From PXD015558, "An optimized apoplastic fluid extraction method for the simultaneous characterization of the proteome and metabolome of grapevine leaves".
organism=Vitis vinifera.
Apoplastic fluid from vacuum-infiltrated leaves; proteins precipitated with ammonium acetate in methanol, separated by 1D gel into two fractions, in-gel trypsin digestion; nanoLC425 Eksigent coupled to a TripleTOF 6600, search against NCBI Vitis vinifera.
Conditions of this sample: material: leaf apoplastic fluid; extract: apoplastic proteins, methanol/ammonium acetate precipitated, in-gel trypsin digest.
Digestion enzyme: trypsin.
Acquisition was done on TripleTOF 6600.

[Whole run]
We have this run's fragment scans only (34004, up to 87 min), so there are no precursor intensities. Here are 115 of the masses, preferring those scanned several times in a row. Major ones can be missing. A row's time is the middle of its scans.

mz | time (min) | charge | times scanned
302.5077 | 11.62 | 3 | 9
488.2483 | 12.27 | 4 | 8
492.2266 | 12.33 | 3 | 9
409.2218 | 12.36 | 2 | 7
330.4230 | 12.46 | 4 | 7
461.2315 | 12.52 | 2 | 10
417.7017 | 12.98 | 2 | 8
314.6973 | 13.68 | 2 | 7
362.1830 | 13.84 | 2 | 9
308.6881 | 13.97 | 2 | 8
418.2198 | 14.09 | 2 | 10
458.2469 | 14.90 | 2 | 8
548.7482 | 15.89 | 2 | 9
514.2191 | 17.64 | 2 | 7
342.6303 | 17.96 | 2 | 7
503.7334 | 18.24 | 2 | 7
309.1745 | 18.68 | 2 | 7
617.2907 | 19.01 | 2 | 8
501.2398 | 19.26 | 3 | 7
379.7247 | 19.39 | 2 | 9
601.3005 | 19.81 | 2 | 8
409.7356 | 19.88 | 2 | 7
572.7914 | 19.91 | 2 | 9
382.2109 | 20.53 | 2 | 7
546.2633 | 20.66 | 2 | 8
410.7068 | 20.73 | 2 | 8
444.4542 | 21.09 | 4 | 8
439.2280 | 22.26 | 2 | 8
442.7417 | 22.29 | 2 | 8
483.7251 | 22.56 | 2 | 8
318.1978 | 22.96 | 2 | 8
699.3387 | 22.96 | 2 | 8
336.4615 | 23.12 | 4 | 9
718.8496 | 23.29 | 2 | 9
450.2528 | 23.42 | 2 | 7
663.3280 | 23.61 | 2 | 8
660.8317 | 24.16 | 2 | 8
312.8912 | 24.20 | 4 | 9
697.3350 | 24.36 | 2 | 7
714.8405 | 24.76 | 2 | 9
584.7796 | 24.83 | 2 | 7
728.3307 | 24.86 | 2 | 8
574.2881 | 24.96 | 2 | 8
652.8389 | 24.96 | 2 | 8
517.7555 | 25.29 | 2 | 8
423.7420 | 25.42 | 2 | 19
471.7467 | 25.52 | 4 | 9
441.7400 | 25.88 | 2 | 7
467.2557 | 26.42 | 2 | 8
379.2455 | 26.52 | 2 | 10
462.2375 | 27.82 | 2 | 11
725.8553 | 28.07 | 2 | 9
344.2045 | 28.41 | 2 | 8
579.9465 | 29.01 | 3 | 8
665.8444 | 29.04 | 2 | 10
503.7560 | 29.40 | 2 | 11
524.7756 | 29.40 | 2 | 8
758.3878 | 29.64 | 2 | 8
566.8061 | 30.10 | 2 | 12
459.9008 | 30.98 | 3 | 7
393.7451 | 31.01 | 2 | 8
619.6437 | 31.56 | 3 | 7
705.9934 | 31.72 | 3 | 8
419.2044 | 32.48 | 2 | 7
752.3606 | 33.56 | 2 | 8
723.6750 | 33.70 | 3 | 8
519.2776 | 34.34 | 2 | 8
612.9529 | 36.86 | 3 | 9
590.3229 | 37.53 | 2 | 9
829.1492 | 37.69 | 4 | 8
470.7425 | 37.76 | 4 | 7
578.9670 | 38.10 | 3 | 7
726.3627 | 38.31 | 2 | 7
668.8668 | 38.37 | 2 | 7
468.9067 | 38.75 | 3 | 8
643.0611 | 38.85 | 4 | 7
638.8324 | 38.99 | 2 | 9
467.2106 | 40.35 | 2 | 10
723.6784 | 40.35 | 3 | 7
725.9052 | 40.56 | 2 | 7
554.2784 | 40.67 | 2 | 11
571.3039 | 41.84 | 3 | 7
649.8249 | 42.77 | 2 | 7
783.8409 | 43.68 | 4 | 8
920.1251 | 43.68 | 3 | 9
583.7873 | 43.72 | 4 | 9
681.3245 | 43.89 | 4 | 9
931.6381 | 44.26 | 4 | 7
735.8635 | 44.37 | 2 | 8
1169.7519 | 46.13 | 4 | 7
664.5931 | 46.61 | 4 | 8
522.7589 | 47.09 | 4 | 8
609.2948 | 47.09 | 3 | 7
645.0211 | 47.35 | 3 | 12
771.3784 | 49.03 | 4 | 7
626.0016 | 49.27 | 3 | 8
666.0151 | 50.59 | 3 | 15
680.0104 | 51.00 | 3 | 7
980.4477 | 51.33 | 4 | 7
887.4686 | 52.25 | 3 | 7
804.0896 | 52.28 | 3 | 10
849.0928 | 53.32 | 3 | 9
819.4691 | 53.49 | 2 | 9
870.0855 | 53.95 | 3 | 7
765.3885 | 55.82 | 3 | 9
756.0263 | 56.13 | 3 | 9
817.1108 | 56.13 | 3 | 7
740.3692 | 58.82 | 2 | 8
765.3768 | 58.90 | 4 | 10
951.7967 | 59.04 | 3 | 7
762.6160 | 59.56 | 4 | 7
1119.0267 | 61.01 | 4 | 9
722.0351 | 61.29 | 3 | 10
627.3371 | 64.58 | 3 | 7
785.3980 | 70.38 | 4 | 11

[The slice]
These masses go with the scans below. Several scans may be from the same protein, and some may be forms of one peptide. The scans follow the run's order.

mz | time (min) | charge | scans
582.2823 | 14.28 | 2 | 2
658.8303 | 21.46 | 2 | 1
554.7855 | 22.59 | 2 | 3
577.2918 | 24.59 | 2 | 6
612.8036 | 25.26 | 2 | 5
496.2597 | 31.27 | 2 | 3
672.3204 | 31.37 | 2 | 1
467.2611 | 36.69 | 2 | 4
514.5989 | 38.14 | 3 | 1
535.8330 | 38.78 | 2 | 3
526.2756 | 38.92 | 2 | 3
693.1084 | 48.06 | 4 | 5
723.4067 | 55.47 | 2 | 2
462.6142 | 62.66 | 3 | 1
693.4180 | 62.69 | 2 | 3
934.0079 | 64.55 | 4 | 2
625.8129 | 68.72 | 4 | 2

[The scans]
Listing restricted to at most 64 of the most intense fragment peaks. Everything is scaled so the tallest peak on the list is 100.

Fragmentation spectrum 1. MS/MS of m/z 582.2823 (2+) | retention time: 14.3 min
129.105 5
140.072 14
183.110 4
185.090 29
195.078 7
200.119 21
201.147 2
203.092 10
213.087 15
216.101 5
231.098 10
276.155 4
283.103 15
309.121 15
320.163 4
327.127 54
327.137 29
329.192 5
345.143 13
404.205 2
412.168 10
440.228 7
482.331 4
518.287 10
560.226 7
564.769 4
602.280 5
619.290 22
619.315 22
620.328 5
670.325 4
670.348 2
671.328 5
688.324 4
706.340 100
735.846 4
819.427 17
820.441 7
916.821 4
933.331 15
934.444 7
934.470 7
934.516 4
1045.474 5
Marked peaks: 129.105 y1-H2O+, 213.087 b2-H2O+, 216.101 TN internal, 231.098 b2+, 276.155 y2+, 327.127 b3-H2O+, 345.143 b3+, 404.205 y3+, 602.280 y5-NH3+, 619.315 y5+, 620.328 y5+ isotope, 688.324 y6-H2O+, 706.340 y6+, 819.427 y7+, 820.441 y7+ isotope
Putative peptide: ETNLSTNQEK
Match confidence: 99%
Source protein: Alpha-mannosidase (VitviT2T_005693, A0ABY9BVD3)

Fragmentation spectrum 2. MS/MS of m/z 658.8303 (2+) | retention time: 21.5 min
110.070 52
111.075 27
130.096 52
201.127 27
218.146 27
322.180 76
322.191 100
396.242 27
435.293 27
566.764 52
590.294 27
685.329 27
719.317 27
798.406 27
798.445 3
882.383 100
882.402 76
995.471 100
Marked peaks: 110.070 imm. H, 201.127 y2-NH3+, 218.146 y2+, 322.191 b3+, 566.764 y10++, 590.294 y6+, 719.317 y7+, 798.406 b7+, 882.383 y8+, 995.471 y9+
Putative peptide: LAHLYEAGEDAK
Match confidence: 99%
Source protein: Alpha-mannosidase (VitviT2T_005693, A0ABY9BVD3)

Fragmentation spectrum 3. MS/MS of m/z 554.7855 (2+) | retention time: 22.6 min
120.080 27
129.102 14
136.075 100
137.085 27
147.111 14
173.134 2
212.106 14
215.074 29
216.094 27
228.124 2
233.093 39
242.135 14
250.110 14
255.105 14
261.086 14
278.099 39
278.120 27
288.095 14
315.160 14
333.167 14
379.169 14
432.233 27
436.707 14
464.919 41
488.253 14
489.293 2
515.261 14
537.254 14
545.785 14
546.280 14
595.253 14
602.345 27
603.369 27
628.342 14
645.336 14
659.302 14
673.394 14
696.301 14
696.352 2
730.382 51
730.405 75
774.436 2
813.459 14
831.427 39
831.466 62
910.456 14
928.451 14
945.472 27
Marked peaks: 129.102 y1-H2O+, 136.075 imm. Y, 147.111 y1+, 216.094 NT internal, 250.110 a2+, 261.086 b2-NH3+, 278.120 b2+, 315.160 y3-H2O+, 333.167 y3+, 379.169 b3+, 432.233 y4+, 545.785 prec-H2O++, 546.280 prec-NH3++, 602.345 y6+, 659.302 b7-H2O+, 673.394 y7+, 730.405 y8+, 813.459 y9-H2O+, 831.466 y9+, 928.451 y10-NH3+, 945.472 y10+
Putative peptide: YNTGAGIVEGK
Match confidence: 99%
Source protein: Alpha-mannosidase (VitviT2T_005693, A0ABY9BVD3)

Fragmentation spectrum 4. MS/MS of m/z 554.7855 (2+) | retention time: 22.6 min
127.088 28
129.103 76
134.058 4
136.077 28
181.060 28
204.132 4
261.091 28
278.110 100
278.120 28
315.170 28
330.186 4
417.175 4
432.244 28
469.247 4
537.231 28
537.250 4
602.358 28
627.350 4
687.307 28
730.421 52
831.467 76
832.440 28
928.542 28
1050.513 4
The same precursor as scan 3 and at about the same time. The peaks in common include scan 3's y4+, y6+, y8+ and y9+.
Marked peaks: 129.103 y1-H2O+, 136.077 imm. Y, 204.132 y2+, 261.091 b2-NH3+, 278.110 b2+, 315.170 y3-H2O+, 432.244 y4+, 602.358 y6+, 730.421 y8+, 831.467 y9+
Putative peptide: YNTGAGIVEGK
Match confidence: 99%
Source protein: Alpha-mannosidase (VitviT2T_005693, A0ABY9BVD3)

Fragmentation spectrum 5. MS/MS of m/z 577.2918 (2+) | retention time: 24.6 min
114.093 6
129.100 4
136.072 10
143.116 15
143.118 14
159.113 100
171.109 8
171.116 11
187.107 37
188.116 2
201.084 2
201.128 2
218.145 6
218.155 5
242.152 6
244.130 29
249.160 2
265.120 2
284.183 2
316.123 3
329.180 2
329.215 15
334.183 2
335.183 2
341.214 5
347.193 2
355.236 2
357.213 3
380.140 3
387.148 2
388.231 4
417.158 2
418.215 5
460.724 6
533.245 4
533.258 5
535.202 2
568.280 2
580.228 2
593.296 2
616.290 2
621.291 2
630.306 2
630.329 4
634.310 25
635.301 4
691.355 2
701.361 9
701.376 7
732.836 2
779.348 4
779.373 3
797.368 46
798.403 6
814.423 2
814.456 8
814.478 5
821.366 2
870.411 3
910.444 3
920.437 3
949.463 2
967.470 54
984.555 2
Marked peaks: 129.100 y1-H2O+, 143.118 GI-CO internal, 159.113 a2+, 171.109 GI internal, 187.107 b2+, 201.084 AE internal, 218.155 y2+, 244.130 b3+, 265.120 YT internal, 329.180 y3-H2O+, 329.215 a4+, 347.193 y3+, 357.213 b4+, 380.140 YTD internal, 387.148 DAEA internal, 417.158 TDAE internal, 533.258 y5+, 568.280 prec-H2O++, 616.290 y6-H2O+, 634.310 y6+, 779.348 y7-H2O+, 797.368 y7+, 910.444 y8+, 949.463 y9-H2O+, 967.470 y9+
Putative peptide: SVGIYTDAEAK
Match confidence: 99%
Source protein: Chalcone--flavanone isomerase 2 (CHI2, A5ANT9) (or a close relative)

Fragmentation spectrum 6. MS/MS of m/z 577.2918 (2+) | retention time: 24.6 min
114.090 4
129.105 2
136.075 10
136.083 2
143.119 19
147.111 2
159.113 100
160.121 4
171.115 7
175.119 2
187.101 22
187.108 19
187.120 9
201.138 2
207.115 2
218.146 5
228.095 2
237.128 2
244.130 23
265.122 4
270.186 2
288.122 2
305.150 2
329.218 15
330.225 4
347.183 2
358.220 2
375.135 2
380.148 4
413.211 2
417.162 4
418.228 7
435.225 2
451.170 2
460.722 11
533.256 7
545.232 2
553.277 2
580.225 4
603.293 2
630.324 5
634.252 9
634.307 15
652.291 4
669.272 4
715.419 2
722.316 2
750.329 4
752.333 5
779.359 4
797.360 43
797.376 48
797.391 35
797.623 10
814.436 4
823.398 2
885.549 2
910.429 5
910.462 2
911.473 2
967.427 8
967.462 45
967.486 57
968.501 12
Same precursor as scan 5 and at about the same time. The peaks in common include scan 5's b2+, b3+, y5+, y6+, y7+, y8+ and y9+.
Marked peaks: 136.075 imm. Y, 143.119 GI-CO internal, 147.111 y1+, 159.113 a2+, 171.115 GI internal, 187.108 b2+, 218.146 y2+, 244.130 b3+, 288.122 TDA internal, 347.183 y3+, 380.148 YTD internal, 417.162 TDAE internal, 418.228 y4+, 435.225 GIYT internal, 533.256 y5+, 603.293 b6-H2O+, 634.307 y6+, 779.359 y7-H2O+, 797.360 y7+, 910.462 y8+, 911.473 y8+ isotope, 967.462 y9+
Putative peptide: SVGIYTDAEAK
Match confidence: 99%
Source protein: Chalcone--flavanone isomerase 2 (CHI2, A5ANT9) (or a close relative)

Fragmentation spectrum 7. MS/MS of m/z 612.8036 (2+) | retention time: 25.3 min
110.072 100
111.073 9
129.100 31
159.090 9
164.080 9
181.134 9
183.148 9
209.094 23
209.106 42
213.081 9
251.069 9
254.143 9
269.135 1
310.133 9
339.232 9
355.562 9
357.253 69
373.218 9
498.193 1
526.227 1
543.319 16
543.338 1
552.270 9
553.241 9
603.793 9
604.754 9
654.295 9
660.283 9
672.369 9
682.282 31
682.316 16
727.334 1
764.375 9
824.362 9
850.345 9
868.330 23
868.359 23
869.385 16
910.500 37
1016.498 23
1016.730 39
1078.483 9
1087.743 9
Marked peaks: 110.072 imm. H, 111.073 imm. H isotope, 129.100 y1-H2O+, 159.090 imm. W, 209.106 b2+, 357.253 y3+, 543.338 y4+, 553.241 b5+, 603.793 prec-H2O++, 654.295 a6+, 672.369 y5+, 682.282 b6+, 850.345 b7-H2O+, 868.359 b7+, 1016.498 y8+, 1078.483 b9+
Putative peptide: HATNEEWPLK
Match confidence: 99%
Source protein: Alpha-mannosidase (VitviT2T_005693, A0ABY9BVD3)

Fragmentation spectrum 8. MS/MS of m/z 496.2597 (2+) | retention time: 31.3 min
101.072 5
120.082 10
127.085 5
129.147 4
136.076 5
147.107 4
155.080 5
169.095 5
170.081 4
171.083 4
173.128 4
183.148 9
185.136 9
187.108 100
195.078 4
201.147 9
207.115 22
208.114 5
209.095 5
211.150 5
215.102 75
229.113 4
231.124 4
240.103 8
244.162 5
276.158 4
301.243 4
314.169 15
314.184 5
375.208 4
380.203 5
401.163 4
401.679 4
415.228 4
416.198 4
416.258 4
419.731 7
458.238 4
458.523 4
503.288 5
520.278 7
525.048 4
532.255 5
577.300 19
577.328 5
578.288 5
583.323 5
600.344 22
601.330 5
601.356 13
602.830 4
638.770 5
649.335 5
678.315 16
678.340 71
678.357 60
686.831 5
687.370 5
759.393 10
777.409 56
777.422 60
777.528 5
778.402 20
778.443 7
Marked peaks: 120.082 imm. F, 127.085 GP-CO internal, 147.107 y1+, 155.080 GP internal, 187.108 a2+, 215.102 b2+, 276.158 y2+, 314.169 b3+, 380.203 y7-H2O++, 415.228 b4+, 520.278 y4+, 577.300 y5+, 678.340 y6+, 759.393 y7-H2O+, 777.409 y7+, 778.402 y7+ isotope
Putative peptide: DVVTGPFEK
Match confidence: 85%
Source protein: Chalcone--flavanone isomerase 2 (CHI2, A5ANT9) (or a close relative)

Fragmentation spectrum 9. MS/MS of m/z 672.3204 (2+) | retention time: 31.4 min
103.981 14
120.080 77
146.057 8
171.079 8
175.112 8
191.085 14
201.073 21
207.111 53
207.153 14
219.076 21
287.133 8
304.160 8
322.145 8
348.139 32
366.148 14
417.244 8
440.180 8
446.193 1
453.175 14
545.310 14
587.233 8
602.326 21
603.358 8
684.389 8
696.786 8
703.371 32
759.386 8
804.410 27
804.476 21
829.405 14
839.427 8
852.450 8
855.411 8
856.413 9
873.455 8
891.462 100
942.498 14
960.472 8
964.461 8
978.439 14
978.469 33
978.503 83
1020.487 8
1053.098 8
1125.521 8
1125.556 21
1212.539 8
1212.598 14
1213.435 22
Marked peaks: 120.080 imm. F, 191.085 a2+, 201.073 b2-H2O+, 219.076 b2+, 287.133 y2-NH3+, 304.160 y2+, 348.139 b3-H2O+, 366.148 b3+, 417.244 y3+, 453.175 b4+, 545.310 y4+, 602.326 y5+, 703.371 y6+, 804.410 y7+, 873.455 y8-H2O+, 891.462 y8+, 960.472 y9-H2O+, 978.469 y9+, 1125.556 y10+, 1212.598 y11+
Putative peptide: MSFSSTTGQLER
Match confidence: 99%
Source protein: Alpha-mannosidase (VitviT2T_005693, A0ABY9BVD3)

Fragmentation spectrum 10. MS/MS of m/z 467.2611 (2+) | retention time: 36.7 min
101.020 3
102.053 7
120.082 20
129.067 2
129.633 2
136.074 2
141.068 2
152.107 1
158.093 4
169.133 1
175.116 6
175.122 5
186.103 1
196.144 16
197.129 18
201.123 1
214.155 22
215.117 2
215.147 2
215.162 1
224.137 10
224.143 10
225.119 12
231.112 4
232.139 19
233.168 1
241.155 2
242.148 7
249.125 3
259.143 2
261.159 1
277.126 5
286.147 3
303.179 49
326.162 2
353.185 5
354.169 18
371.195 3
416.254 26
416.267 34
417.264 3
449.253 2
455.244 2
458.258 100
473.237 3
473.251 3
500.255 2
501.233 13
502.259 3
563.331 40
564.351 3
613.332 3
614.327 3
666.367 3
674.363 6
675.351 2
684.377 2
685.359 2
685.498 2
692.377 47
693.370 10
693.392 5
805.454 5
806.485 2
Marked peaks: 102.053 imm. E, 120.082 imm. F, 129.067 AG internal, 158.093 y1-NH3+, 175.116 y1+, 214.155 a2+, 215.117 y2-NH3+, 215.162 a2+ isotope, 224.137 b2-H2O+, 225.119 b2-NH3+, 232.139 y2+, 233.168 FL-CO internal, 242.148 b2+, 261.159 FL internal, 286.147 y3-NH3+, 303.179 y3+, 353.185 b3-H2O+, 354.169 b3-NH3+, 371.195 b3+, 416.267 y4+, 417.264 y4+ isotope, 458.258 prec-H2O++, 500.255 b4-H2O+, 501.233 b4-NH3+, 563.331 y5+, 613.332 b5-H2O+, 614.327 b5-NH3+, 674.363 y6-H2O+, 675.351 y6-NH3+, 684.377 b6-H2O+, 685.359 b6-NH3+, 692.377 y6+, 693.370 y6+ isotope, 693.392 y6+ isotope, 805.454 y7+
Putative peptide: QLEFLAGR
Match confidence: 99%
Source protein: Alpha-mannosidase (VitviT2T_005693, A0ABY9BVD3)

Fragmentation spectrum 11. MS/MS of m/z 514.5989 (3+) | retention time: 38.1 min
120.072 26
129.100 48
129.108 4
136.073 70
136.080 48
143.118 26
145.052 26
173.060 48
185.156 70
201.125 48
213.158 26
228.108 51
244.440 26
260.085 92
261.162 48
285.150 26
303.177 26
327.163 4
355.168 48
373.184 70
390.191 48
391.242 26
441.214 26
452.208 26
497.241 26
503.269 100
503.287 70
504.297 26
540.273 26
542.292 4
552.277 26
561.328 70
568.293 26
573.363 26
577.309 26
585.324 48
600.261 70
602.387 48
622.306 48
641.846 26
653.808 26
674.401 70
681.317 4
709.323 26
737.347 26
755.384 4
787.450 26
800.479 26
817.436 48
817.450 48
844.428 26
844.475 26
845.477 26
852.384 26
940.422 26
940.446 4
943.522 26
Marked peaks: 129.108 y1-H2O+, 173.060 b2+, 260.085 b3+, 261.162 y2+, 355.168 b4-H2O+, 373.184 b4+, 390.191 y3+, 452.208 b5-H2O+, 497.241 PEVGN internal, 503.287 y4+, 504.297 y4+ isotope, 568.293 PEVGNA internal, 585.324 y11++, 602.387 y5+, 641.846 y12++, 737.347 b8-H2O+, 755.384 b8+, 787.450 y7+, 844.475 y8+, 845.477 y8+ isotope, 852.384 b9-NH3+, 940.446 b10+, 943.522 y9+
Putative peptide: DGSLPEVGNAVIENK
Match confidence: 99%
Source protein: Chalcone--flavanone isomerase 2 (CHI2, A5ANT9) (or a close relative)

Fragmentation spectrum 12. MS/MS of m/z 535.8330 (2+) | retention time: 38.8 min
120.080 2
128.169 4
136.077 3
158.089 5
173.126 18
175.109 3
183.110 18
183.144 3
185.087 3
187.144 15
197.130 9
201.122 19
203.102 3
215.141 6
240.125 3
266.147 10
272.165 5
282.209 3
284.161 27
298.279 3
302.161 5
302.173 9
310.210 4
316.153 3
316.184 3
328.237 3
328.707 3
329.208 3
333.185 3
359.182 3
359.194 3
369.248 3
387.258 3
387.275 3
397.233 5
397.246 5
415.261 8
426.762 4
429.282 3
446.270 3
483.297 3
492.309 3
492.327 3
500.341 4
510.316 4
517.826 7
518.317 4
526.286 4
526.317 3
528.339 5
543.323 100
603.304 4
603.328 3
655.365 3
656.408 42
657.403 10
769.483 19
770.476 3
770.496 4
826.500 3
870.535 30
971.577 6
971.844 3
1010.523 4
Marked peaks: 158.089 y1-NH3+, 173.126 a2+, 175.109 TT-CO internal, 183.110 b2-H2O+, 187.144 TI-CO internal, 197.130 TI-H2O internal, 201.122 b2+, 203.102 TT internal, 215.141 TI internal, 272.165 y5++, 284.161 b3-H2O+, 302.173 b3+, 316.153 y3-NH3+, 316.184 TTI internal, 328.707 y6++, 333.185 y3+, 387.258 a4+, 397.246 b4-H2O+, 415.261 b4+, 426.762 y8-H2O++, 446.270 y4+, 500.341 a5+, 510.316 b5-H2O+, 526.286 y5-NH3+, 528.339 b5+, 543.323 y5+, 656.408 y6+, 657.403 y6+ isotope, 769.483 y7+, 770.476 y7+ isotope, 770.496 y7+ isotope, 870.535 y8+, 971.577 y9+
Putative peptide: VTTILPLTGR
Match confidence: 99%
Source protein: Chalcone--flavanone isomerase 2 (CHI2, A5ANT9) (or a close relative)

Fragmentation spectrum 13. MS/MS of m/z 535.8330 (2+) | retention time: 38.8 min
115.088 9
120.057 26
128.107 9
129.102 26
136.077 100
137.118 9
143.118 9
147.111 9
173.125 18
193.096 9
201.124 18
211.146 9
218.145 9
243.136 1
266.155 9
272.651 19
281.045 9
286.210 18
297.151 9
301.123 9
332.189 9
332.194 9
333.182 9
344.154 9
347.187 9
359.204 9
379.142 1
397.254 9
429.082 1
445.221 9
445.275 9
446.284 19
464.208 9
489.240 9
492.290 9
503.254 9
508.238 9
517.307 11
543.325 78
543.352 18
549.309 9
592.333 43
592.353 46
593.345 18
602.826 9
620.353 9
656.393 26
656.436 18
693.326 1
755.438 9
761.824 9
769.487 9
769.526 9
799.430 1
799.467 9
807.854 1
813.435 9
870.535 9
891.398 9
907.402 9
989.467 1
Same precursor as scan 12 and at about the same time. Recurring here: scan 12's b2+, y3+, y5+, y6+, y7+ and y8+.
Marked peaks: 173.125 a2+, 201.124 b2+, 333.182 y3+, 397.254 b4-H2O+, 446.284 y4+, 543.325 y5+, 656.393 y6+, 769.487 y7+, 870.535 y8+
Putative peptide: VTTILPLTGR
Match confidence: 99%
Source protein: Chalcone--flavanone isomerase 2 (CHI2, A5ANT9) (or a close relative)

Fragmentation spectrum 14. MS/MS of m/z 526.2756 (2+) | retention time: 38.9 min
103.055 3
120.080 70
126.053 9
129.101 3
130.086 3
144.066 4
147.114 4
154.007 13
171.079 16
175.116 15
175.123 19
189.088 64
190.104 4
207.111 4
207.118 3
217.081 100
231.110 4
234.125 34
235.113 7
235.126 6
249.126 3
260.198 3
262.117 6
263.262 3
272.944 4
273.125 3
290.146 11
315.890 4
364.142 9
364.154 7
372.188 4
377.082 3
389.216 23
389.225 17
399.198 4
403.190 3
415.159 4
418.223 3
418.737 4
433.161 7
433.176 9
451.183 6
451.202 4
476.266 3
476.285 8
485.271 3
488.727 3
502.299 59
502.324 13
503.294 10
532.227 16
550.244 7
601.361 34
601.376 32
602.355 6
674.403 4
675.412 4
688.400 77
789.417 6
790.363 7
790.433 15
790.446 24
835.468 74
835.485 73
Marked peaks: 120.080 imm. F, 175.116 y1+, 189.088 a2+, 207.111 FS-CO internal, 217.081 b2+, 235.113 FS internal, 273.125 y2-NH3+, 290.146 y2+, 364.154 b3+, 372.188 y3-NH3+, 389.216 y3+, 433.176 b4-H2O+, 451.183 b4+, 485.271 y4-NH3+, 502.299 y4+, 503.294 y4+ isotope, 532.227 b5-H2O+, 550.244 b5+, 601.361 y5+, 602.355 y5+ isotope, 688.400 y6+, 835.468 y7+
Putative peptide: SEFSVLVDR
Match confidence: 99%
Source protein: Alpha-mannosidase (VitviT2T_005693, A0ABY9BVD3)

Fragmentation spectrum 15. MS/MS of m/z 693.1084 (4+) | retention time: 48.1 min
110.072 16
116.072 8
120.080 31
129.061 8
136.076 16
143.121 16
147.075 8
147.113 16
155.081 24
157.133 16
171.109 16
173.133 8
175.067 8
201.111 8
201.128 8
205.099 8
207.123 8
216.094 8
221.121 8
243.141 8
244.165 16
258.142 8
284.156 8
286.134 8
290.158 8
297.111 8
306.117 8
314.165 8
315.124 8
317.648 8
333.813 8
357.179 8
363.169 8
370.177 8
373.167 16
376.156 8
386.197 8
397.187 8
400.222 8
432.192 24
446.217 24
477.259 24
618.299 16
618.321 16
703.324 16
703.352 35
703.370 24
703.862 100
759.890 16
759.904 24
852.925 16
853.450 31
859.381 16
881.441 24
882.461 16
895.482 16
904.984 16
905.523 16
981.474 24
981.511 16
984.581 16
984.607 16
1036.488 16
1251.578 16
Marked peaks: 110.072 imm. H, 120.080 imm. F, 147.075 a2+, 147.113 y1+, 175.067 b2+, 201.128 y2-NH3+, 258.142 SLG internal, 286.134 LGD internal, 315.124 b4-H2O+, 373.167 SLGD internal, 386.197 TGLN internal, 446.217 b5+, 477.259 y5+, 618.299 y12++, 703.370 y14++, 759.904 y15++, 852.925 y17++, 881.441 y18++, 882.461 y9-NH3+, 981.511 y20++, 1036.488 y10+, 1251.578 b13+
Putative peptide: SSTGLNTFSLGDALGIAQHHDAVTGTAK
Match confidence: 90%
Source protein: Alpha-mannosidase (VitviT2T_005693, A0ABY9BVD3)

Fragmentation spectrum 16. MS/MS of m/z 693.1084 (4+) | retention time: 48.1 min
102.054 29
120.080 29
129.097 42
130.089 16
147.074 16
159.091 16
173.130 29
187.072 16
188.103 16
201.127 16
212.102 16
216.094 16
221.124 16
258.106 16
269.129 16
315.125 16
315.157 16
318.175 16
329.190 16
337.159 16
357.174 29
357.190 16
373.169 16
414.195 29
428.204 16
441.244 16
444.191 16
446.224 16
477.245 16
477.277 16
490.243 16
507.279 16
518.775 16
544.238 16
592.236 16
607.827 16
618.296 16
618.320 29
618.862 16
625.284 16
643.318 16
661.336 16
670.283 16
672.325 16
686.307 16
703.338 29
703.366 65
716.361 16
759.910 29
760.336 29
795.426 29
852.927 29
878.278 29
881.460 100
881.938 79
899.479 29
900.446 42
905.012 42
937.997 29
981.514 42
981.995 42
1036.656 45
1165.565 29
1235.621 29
Same precursor as scan 15 and at about the same time. The peaks in common include scan 15's b5+, y14++, y15++, y17++, y18++ and y20++.
Marked peaks: 120.080 imm. F, 130.089 y1-NH3+, 147.074 a2+, 201.127 y2-NH3+, 258.106 b3-H2O+, 315.125 b4-H2O+, 329.190 LNT internal, 337.159 AQH internal, 357.174 LGDA internal, 373.169 SLGD internal, 428.204 b5-H2O+, 441.244 y9-H2O++, 446.224 b5+, 477.277 y5+, 518.775 y10++, 618.320 y12++, 643.318 b7-H2O+, 661.336 b7+, 703.366 y14++, 759.910 y15++, 795.426 y16++, 852.927 y17++, 881.460 y18++, 899.479 y9+, 937.997 y19++, 981.514 y20++, 1235.621 y12+
Putative peptide: SSTGLNTFSLGDALGIAQHHDAVTGTAK
Match confidence: 90%
Source protein: Alpha-mannosidase (VitviT2T_005693, A0ABY9BVD3)

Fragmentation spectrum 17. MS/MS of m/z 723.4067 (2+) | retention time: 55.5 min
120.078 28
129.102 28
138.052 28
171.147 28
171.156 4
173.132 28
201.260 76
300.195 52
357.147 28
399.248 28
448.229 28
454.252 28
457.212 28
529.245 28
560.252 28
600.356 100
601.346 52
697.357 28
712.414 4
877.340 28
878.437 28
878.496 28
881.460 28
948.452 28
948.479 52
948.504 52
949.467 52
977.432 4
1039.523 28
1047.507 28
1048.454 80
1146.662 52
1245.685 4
Marked peaks: 129.102 y1-H2O+, 173.132 a2+, 300.195 b3+, 399.248 b4+, 448.229 VAYN internal, 454.252 PLGW internal, 600.356 y5+, 697.357 y6-NH3+, 948.504 y8+, 1146.662 y10+, 1245.685 y11+
Putative peptide: SLVVVAYNPLGWK
Match confidence: 80%
Source protein: Alpha-mannosidase (VitviT2T_005693, A0ABY9BVD3), if the peptide is right

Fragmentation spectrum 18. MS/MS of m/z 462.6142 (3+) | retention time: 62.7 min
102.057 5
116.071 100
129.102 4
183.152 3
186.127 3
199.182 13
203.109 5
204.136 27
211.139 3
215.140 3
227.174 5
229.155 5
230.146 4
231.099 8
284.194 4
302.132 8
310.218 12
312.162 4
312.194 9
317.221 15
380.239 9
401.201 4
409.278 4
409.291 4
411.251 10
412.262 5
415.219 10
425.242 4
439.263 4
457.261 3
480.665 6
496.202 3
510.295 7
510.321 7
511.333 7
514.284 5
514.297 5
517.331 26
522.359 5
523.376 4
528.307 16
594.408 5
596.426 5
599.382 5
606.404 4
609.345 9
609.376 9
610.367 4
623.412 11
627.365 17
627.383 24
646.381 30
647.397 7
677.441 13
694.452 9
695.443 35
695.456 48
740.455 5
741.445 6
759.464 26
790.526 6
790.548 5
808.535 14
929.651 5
Marked peaks: 102.057 imm. E, 129.102 y1-H2O+, 186.127 y2-H2O+, 199.182 a2+, 204.136 y2+, 227.174 b2+, 284.194 AVL internal, 302.132 TEA internal, 310.218 b3-H2O+, 317.221 y3+, 380.239 y7++, 401.201 TEAV internal, 415.219 LTEA internal, 439.263 b4-H2O+, 457.261 b4+, 510.295 b5-H2O+, 517.331 y5+, 528.307 b5+, 599.382 a6+, 609.376 b6-H2O+, 627.365 b6+, 646.381 y6+, 740.455 b7+, 741.445 y7-H2O+, 759.464 y7+
Putative peptide: LLTEAVLESIIGK
Match confidence: 99%
Source protein: Chalcone--flavanone isomerase 2 (CHI2, A5ANT9) (or a close relative)

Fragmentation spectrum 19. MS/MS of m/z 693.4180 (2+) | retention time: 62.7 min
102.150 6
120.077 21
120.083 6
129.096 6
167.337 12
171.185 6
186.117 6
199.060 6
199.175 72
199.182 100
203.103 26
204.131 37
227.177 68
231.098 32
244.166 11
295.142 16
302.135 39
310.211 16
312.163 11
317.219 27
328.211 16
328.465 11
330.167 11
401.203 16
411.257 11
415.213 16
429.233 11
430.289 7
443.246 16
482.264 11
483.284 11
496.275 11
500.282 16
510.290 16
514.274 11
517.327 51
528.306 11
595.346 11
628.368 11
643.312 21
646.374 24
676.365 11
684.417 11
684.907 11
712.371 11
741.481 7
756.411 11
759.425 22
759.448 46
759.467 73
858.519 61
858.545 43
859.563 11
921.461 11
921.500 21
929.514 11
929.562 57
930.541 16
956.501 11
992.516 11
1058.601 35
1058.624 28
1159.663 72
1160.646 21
Same neutral mass as scan 18, at another charge and at about the same time. Shared peaks include that scan's b2+, b5+, y2+, y3+, y5+, y6+ and y7+.
Marked peaks: 199.182 a2+, 203.103 TE-CO internal, 204.131 y2+, 227.177 b2+, 231.098 TE internal, 302.135 TEA internal, 310.211 b3-H2O+, 317.219 y3+, 328.211 b3+, 330.167 LES internal, 401.203 TEAV internal, 415.213 LTEA internal, 429.233 VLES internal, 430.289 y4+, 443.246 LESI internal, 510.290 b5-H2O+, 517.327 y5+, 528.306 b5+, 628.368 y6-H2O+, 646.374 y6+, 684.417 prec-H2O++, 684.907 prec-NH3++, 759.467 y7+, 858.519 y8+, 929.562 y9+, 956.501 b9+, 1058.601 y10+, 1159.663 y11+
Putative peptide: LLTEAVLESIIGK
Match confidence: 99%
Source protein: Chalcone--flavanone isomerase 2 (CHI2, A5ANT9) (or a close relative)

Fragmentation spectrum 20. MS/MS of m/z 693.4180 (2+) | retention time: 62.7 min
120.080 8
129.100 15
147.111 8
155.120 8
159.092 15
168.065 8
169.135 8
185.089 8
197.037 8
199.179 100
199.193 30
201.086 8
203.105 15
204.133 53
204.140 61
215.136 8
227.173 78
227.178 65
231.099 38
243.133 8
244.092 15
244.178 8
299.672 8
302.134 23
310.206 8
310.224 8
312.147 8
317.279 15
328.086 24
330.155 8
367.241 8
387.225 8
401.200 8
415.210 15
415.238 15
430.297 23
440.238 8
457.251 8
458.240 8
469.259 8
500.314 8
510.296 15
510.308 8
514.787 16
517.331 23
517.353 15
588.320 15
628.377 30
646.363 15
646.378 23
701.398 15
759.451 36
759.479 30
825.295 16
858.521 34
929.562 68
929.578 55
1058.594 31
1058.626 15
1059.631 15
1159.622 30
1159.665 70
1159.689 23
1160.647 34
Same precursor as scan 19 and at about the same time. The peaks in common include that scan's y4+, y5+, y6+, y7+, y8+, y9+, y10+ and y11+.
Marked peaks: 129.100 y1-H2O+, 147.111 y1+, 199.179 a2+, 201.086 EA internal, 203.105 TE-CO internal, 204.133 y2+, 215.136 LT internal, 227.173 b2+, 231.099 TE internal, 243.133 LE internal, 302.134 TEA internal, 310.206 b3-H2O+, 401.200 TEAV internal, 415.210 LTEA internal, 430.297 y4+, 457.251 b4+, 500.314 y5-NH3+, 510.296 b5-H2O+, 517.331 y5+, 646.378 y6+, 759.451 y7+, 858.521 y8+, 929.562 y9+, 1058.594 y10+, 1159.665 y11+
Putative peptide: LLTEAVLESIIGK
Match confidence: 99%
Source protein: Chalcone--flavanone isomerase 2 (CHI2, A5ANT9) (or a close relative)

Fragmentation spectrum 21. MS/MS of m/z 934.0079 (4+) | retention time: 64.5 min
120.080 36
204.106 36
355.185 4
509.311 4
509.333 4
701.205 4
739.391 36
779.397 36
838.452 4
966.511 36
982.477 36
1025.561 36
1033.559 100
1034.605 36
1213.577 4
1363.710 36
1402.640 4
Marked peaks: 120.080 imm. F, 509.311 PPSVK internal, 739.391 b8+, 779.397 y16++, 838.452 b9+, 966.511 b10+, 1033.559 y21++, 1363.710 y14+
Putative peptide: SPVPSVTAVQVENVLFPPSVKPPGSTNDLFLGGAGVR
Match confidence: 60%
Source protein: Chalcone--flavanone isomerase 2 (CHI2, A5ANT9), if the peptide is right

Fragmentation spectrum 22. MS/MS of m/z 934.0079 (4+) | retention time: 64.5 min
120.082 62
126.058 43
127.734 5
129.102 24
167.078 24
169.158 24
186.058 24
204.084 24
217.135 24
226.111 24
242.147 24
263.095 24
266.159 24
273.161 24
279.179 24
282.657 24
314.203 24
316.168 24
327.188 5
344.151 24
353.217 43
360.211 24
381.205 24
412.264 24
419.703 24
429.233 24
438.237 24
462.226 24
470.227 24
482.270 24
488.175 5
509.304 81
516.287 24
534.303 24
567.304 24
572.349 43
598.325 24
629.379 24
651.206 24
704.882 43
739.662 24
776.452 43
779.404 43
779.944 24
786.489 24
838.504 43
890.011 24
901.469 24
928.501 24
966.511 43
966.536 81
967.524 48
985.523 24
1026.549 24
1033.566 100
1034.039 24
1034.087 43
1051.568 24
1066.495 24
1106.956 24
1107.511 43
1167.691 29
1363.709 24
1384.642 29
Marked peaks: 120.082 imm. F, 167.078 b2-H2O+, 266.159 b3-H2O+, 353.217 a4+, 381.205 b4+, 412.264 PSVK internal, 516.287 y6+, 567.304 b6+, 629.379 y7+, 776.452 y8+, 779.404 y16++, 966.536 b10+, 967.524 b10+ isotope, 1033.566 y21++, 1363.709 y14+
Putative peptide: SPVPSVTAVQVENVLFPPSVKPPGSTNDLFLGGAGVR
Match confidence: 90%
Source protein: Chalcone--flavanone isomerase 2 (CHI2, A5ANT9)

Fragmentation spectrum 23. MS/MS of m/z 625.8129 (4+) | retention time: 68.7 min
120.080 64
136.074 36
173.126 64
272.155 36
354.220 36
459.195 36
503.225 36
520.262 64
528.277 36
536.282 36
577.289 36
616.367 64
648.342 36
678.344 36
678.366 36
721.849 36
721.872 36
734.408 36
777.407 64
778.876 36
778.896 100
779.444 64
Against scan 8, this peptide measures about 1508.72 Da heavier. The peaks in common include scan 8's y5+, y6+ and y7+.
Marked peaks: 120.080 imm. F, 173.126 a2+, 459.195 b4+, 503.225 y4-NH3+, 520.262 y4+, 577.289 y5+, 678.344 y6+, 777.407 y7+, 778.896 y13++
Putative peptide: TVEELADSVDFFRDVVTGPFEK
Match confidence: 90%
Source protein: Chalcone--flavanone isomerase 2 (CHI2, A5ANT9) (or a close relative)

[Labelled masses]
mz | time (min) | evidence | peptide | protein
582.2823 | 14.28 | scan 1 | ETNLSTNQEK | Alpha-mannosidase (A0ABY9BVD3)
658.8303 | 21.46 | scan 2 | LAHLYEAGEDAK | Alpha-mannosidase (A0ABY9BVD3)
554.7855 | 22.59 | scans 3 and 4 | YNTGAGIVEGK | Alpha-mannosidase (A0ABY9BVD3)
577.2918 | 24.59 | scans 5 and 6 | SVGIYTDAEAK | CHI2 (or a close relative)
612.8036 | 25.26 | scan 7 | HATNEEWPLK | Alpha-mannosidase (A0ABY9BVD3)
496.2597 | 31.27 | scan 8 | DVVTGPFEK | CHI2 (or a close relative)
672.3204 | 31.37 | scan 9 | MSFSSTTGQLER | Alpha-mannosidase (A0ABY9BVD3)
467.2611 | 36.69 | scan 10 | QLEFLAGR | Alpha-mannosidase (A0ABY9BVD3)
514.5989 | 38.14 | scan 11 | DGSLPEVGNAVIENK | CHI2 (or a close relative)
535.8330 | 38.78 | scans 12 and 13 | VTTILPLTGR | CHI2 (or a close relative)
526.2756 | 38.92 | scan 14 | SEFSVLVDR | Alpha-mannosidase (A0ABY9BVD3)
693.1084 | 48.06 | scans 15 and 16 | SSTGLNTFSLGDALGIAQHHDAVTGTAK | Alpha-mannosidase (A0ABY9BVD3)
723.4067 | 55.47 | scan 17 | SLVVVAYNPLGWK (uncertain) | Alpha-mannosidase (A0ABY9BVD3), if the peptide is right
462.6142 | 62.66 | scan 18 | LLTEAVLESIIGK | CHI2 (or a close relative)
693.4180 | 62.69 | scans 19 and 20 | LLTEAVLESIIGK | CHI2 (or a close relative)
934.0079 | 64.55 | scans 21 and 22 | SPVPSVTAVQVENVLFPPSVKPPGSTNDLFLGGAGVR | CHI2
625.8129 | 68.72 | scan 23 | TVEELADSVDFFRDVVTGPFEK | CHI2 (or a close relative)

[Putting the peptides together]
- Scans 1, 2, 3, 4, 7, 9, 10, 14, 15 and 16: 8 peptides of Alpha-mannosidase (VitviT2T_005693, A0ABY9BVD3). These scans cover residues 29-39, 335-344, 385-420, 608-619, 782-790, 916-927 and 950-959 of its 1006 residues. Scan 17 may belong here too.
- Scans 5, 6, 8, 11, 12, 13, 18, 19, 20, 22 and 23: 7 peptides of Chalcone--flavanone isomerase 2 (CHI2, A5ANT9). These scans cover residues 2-38, 72-93, 97-106, 122-132 and 169-196 of its 234 residues. 6 of the peptides could also come from a close relative. Scan 21 may belong here too.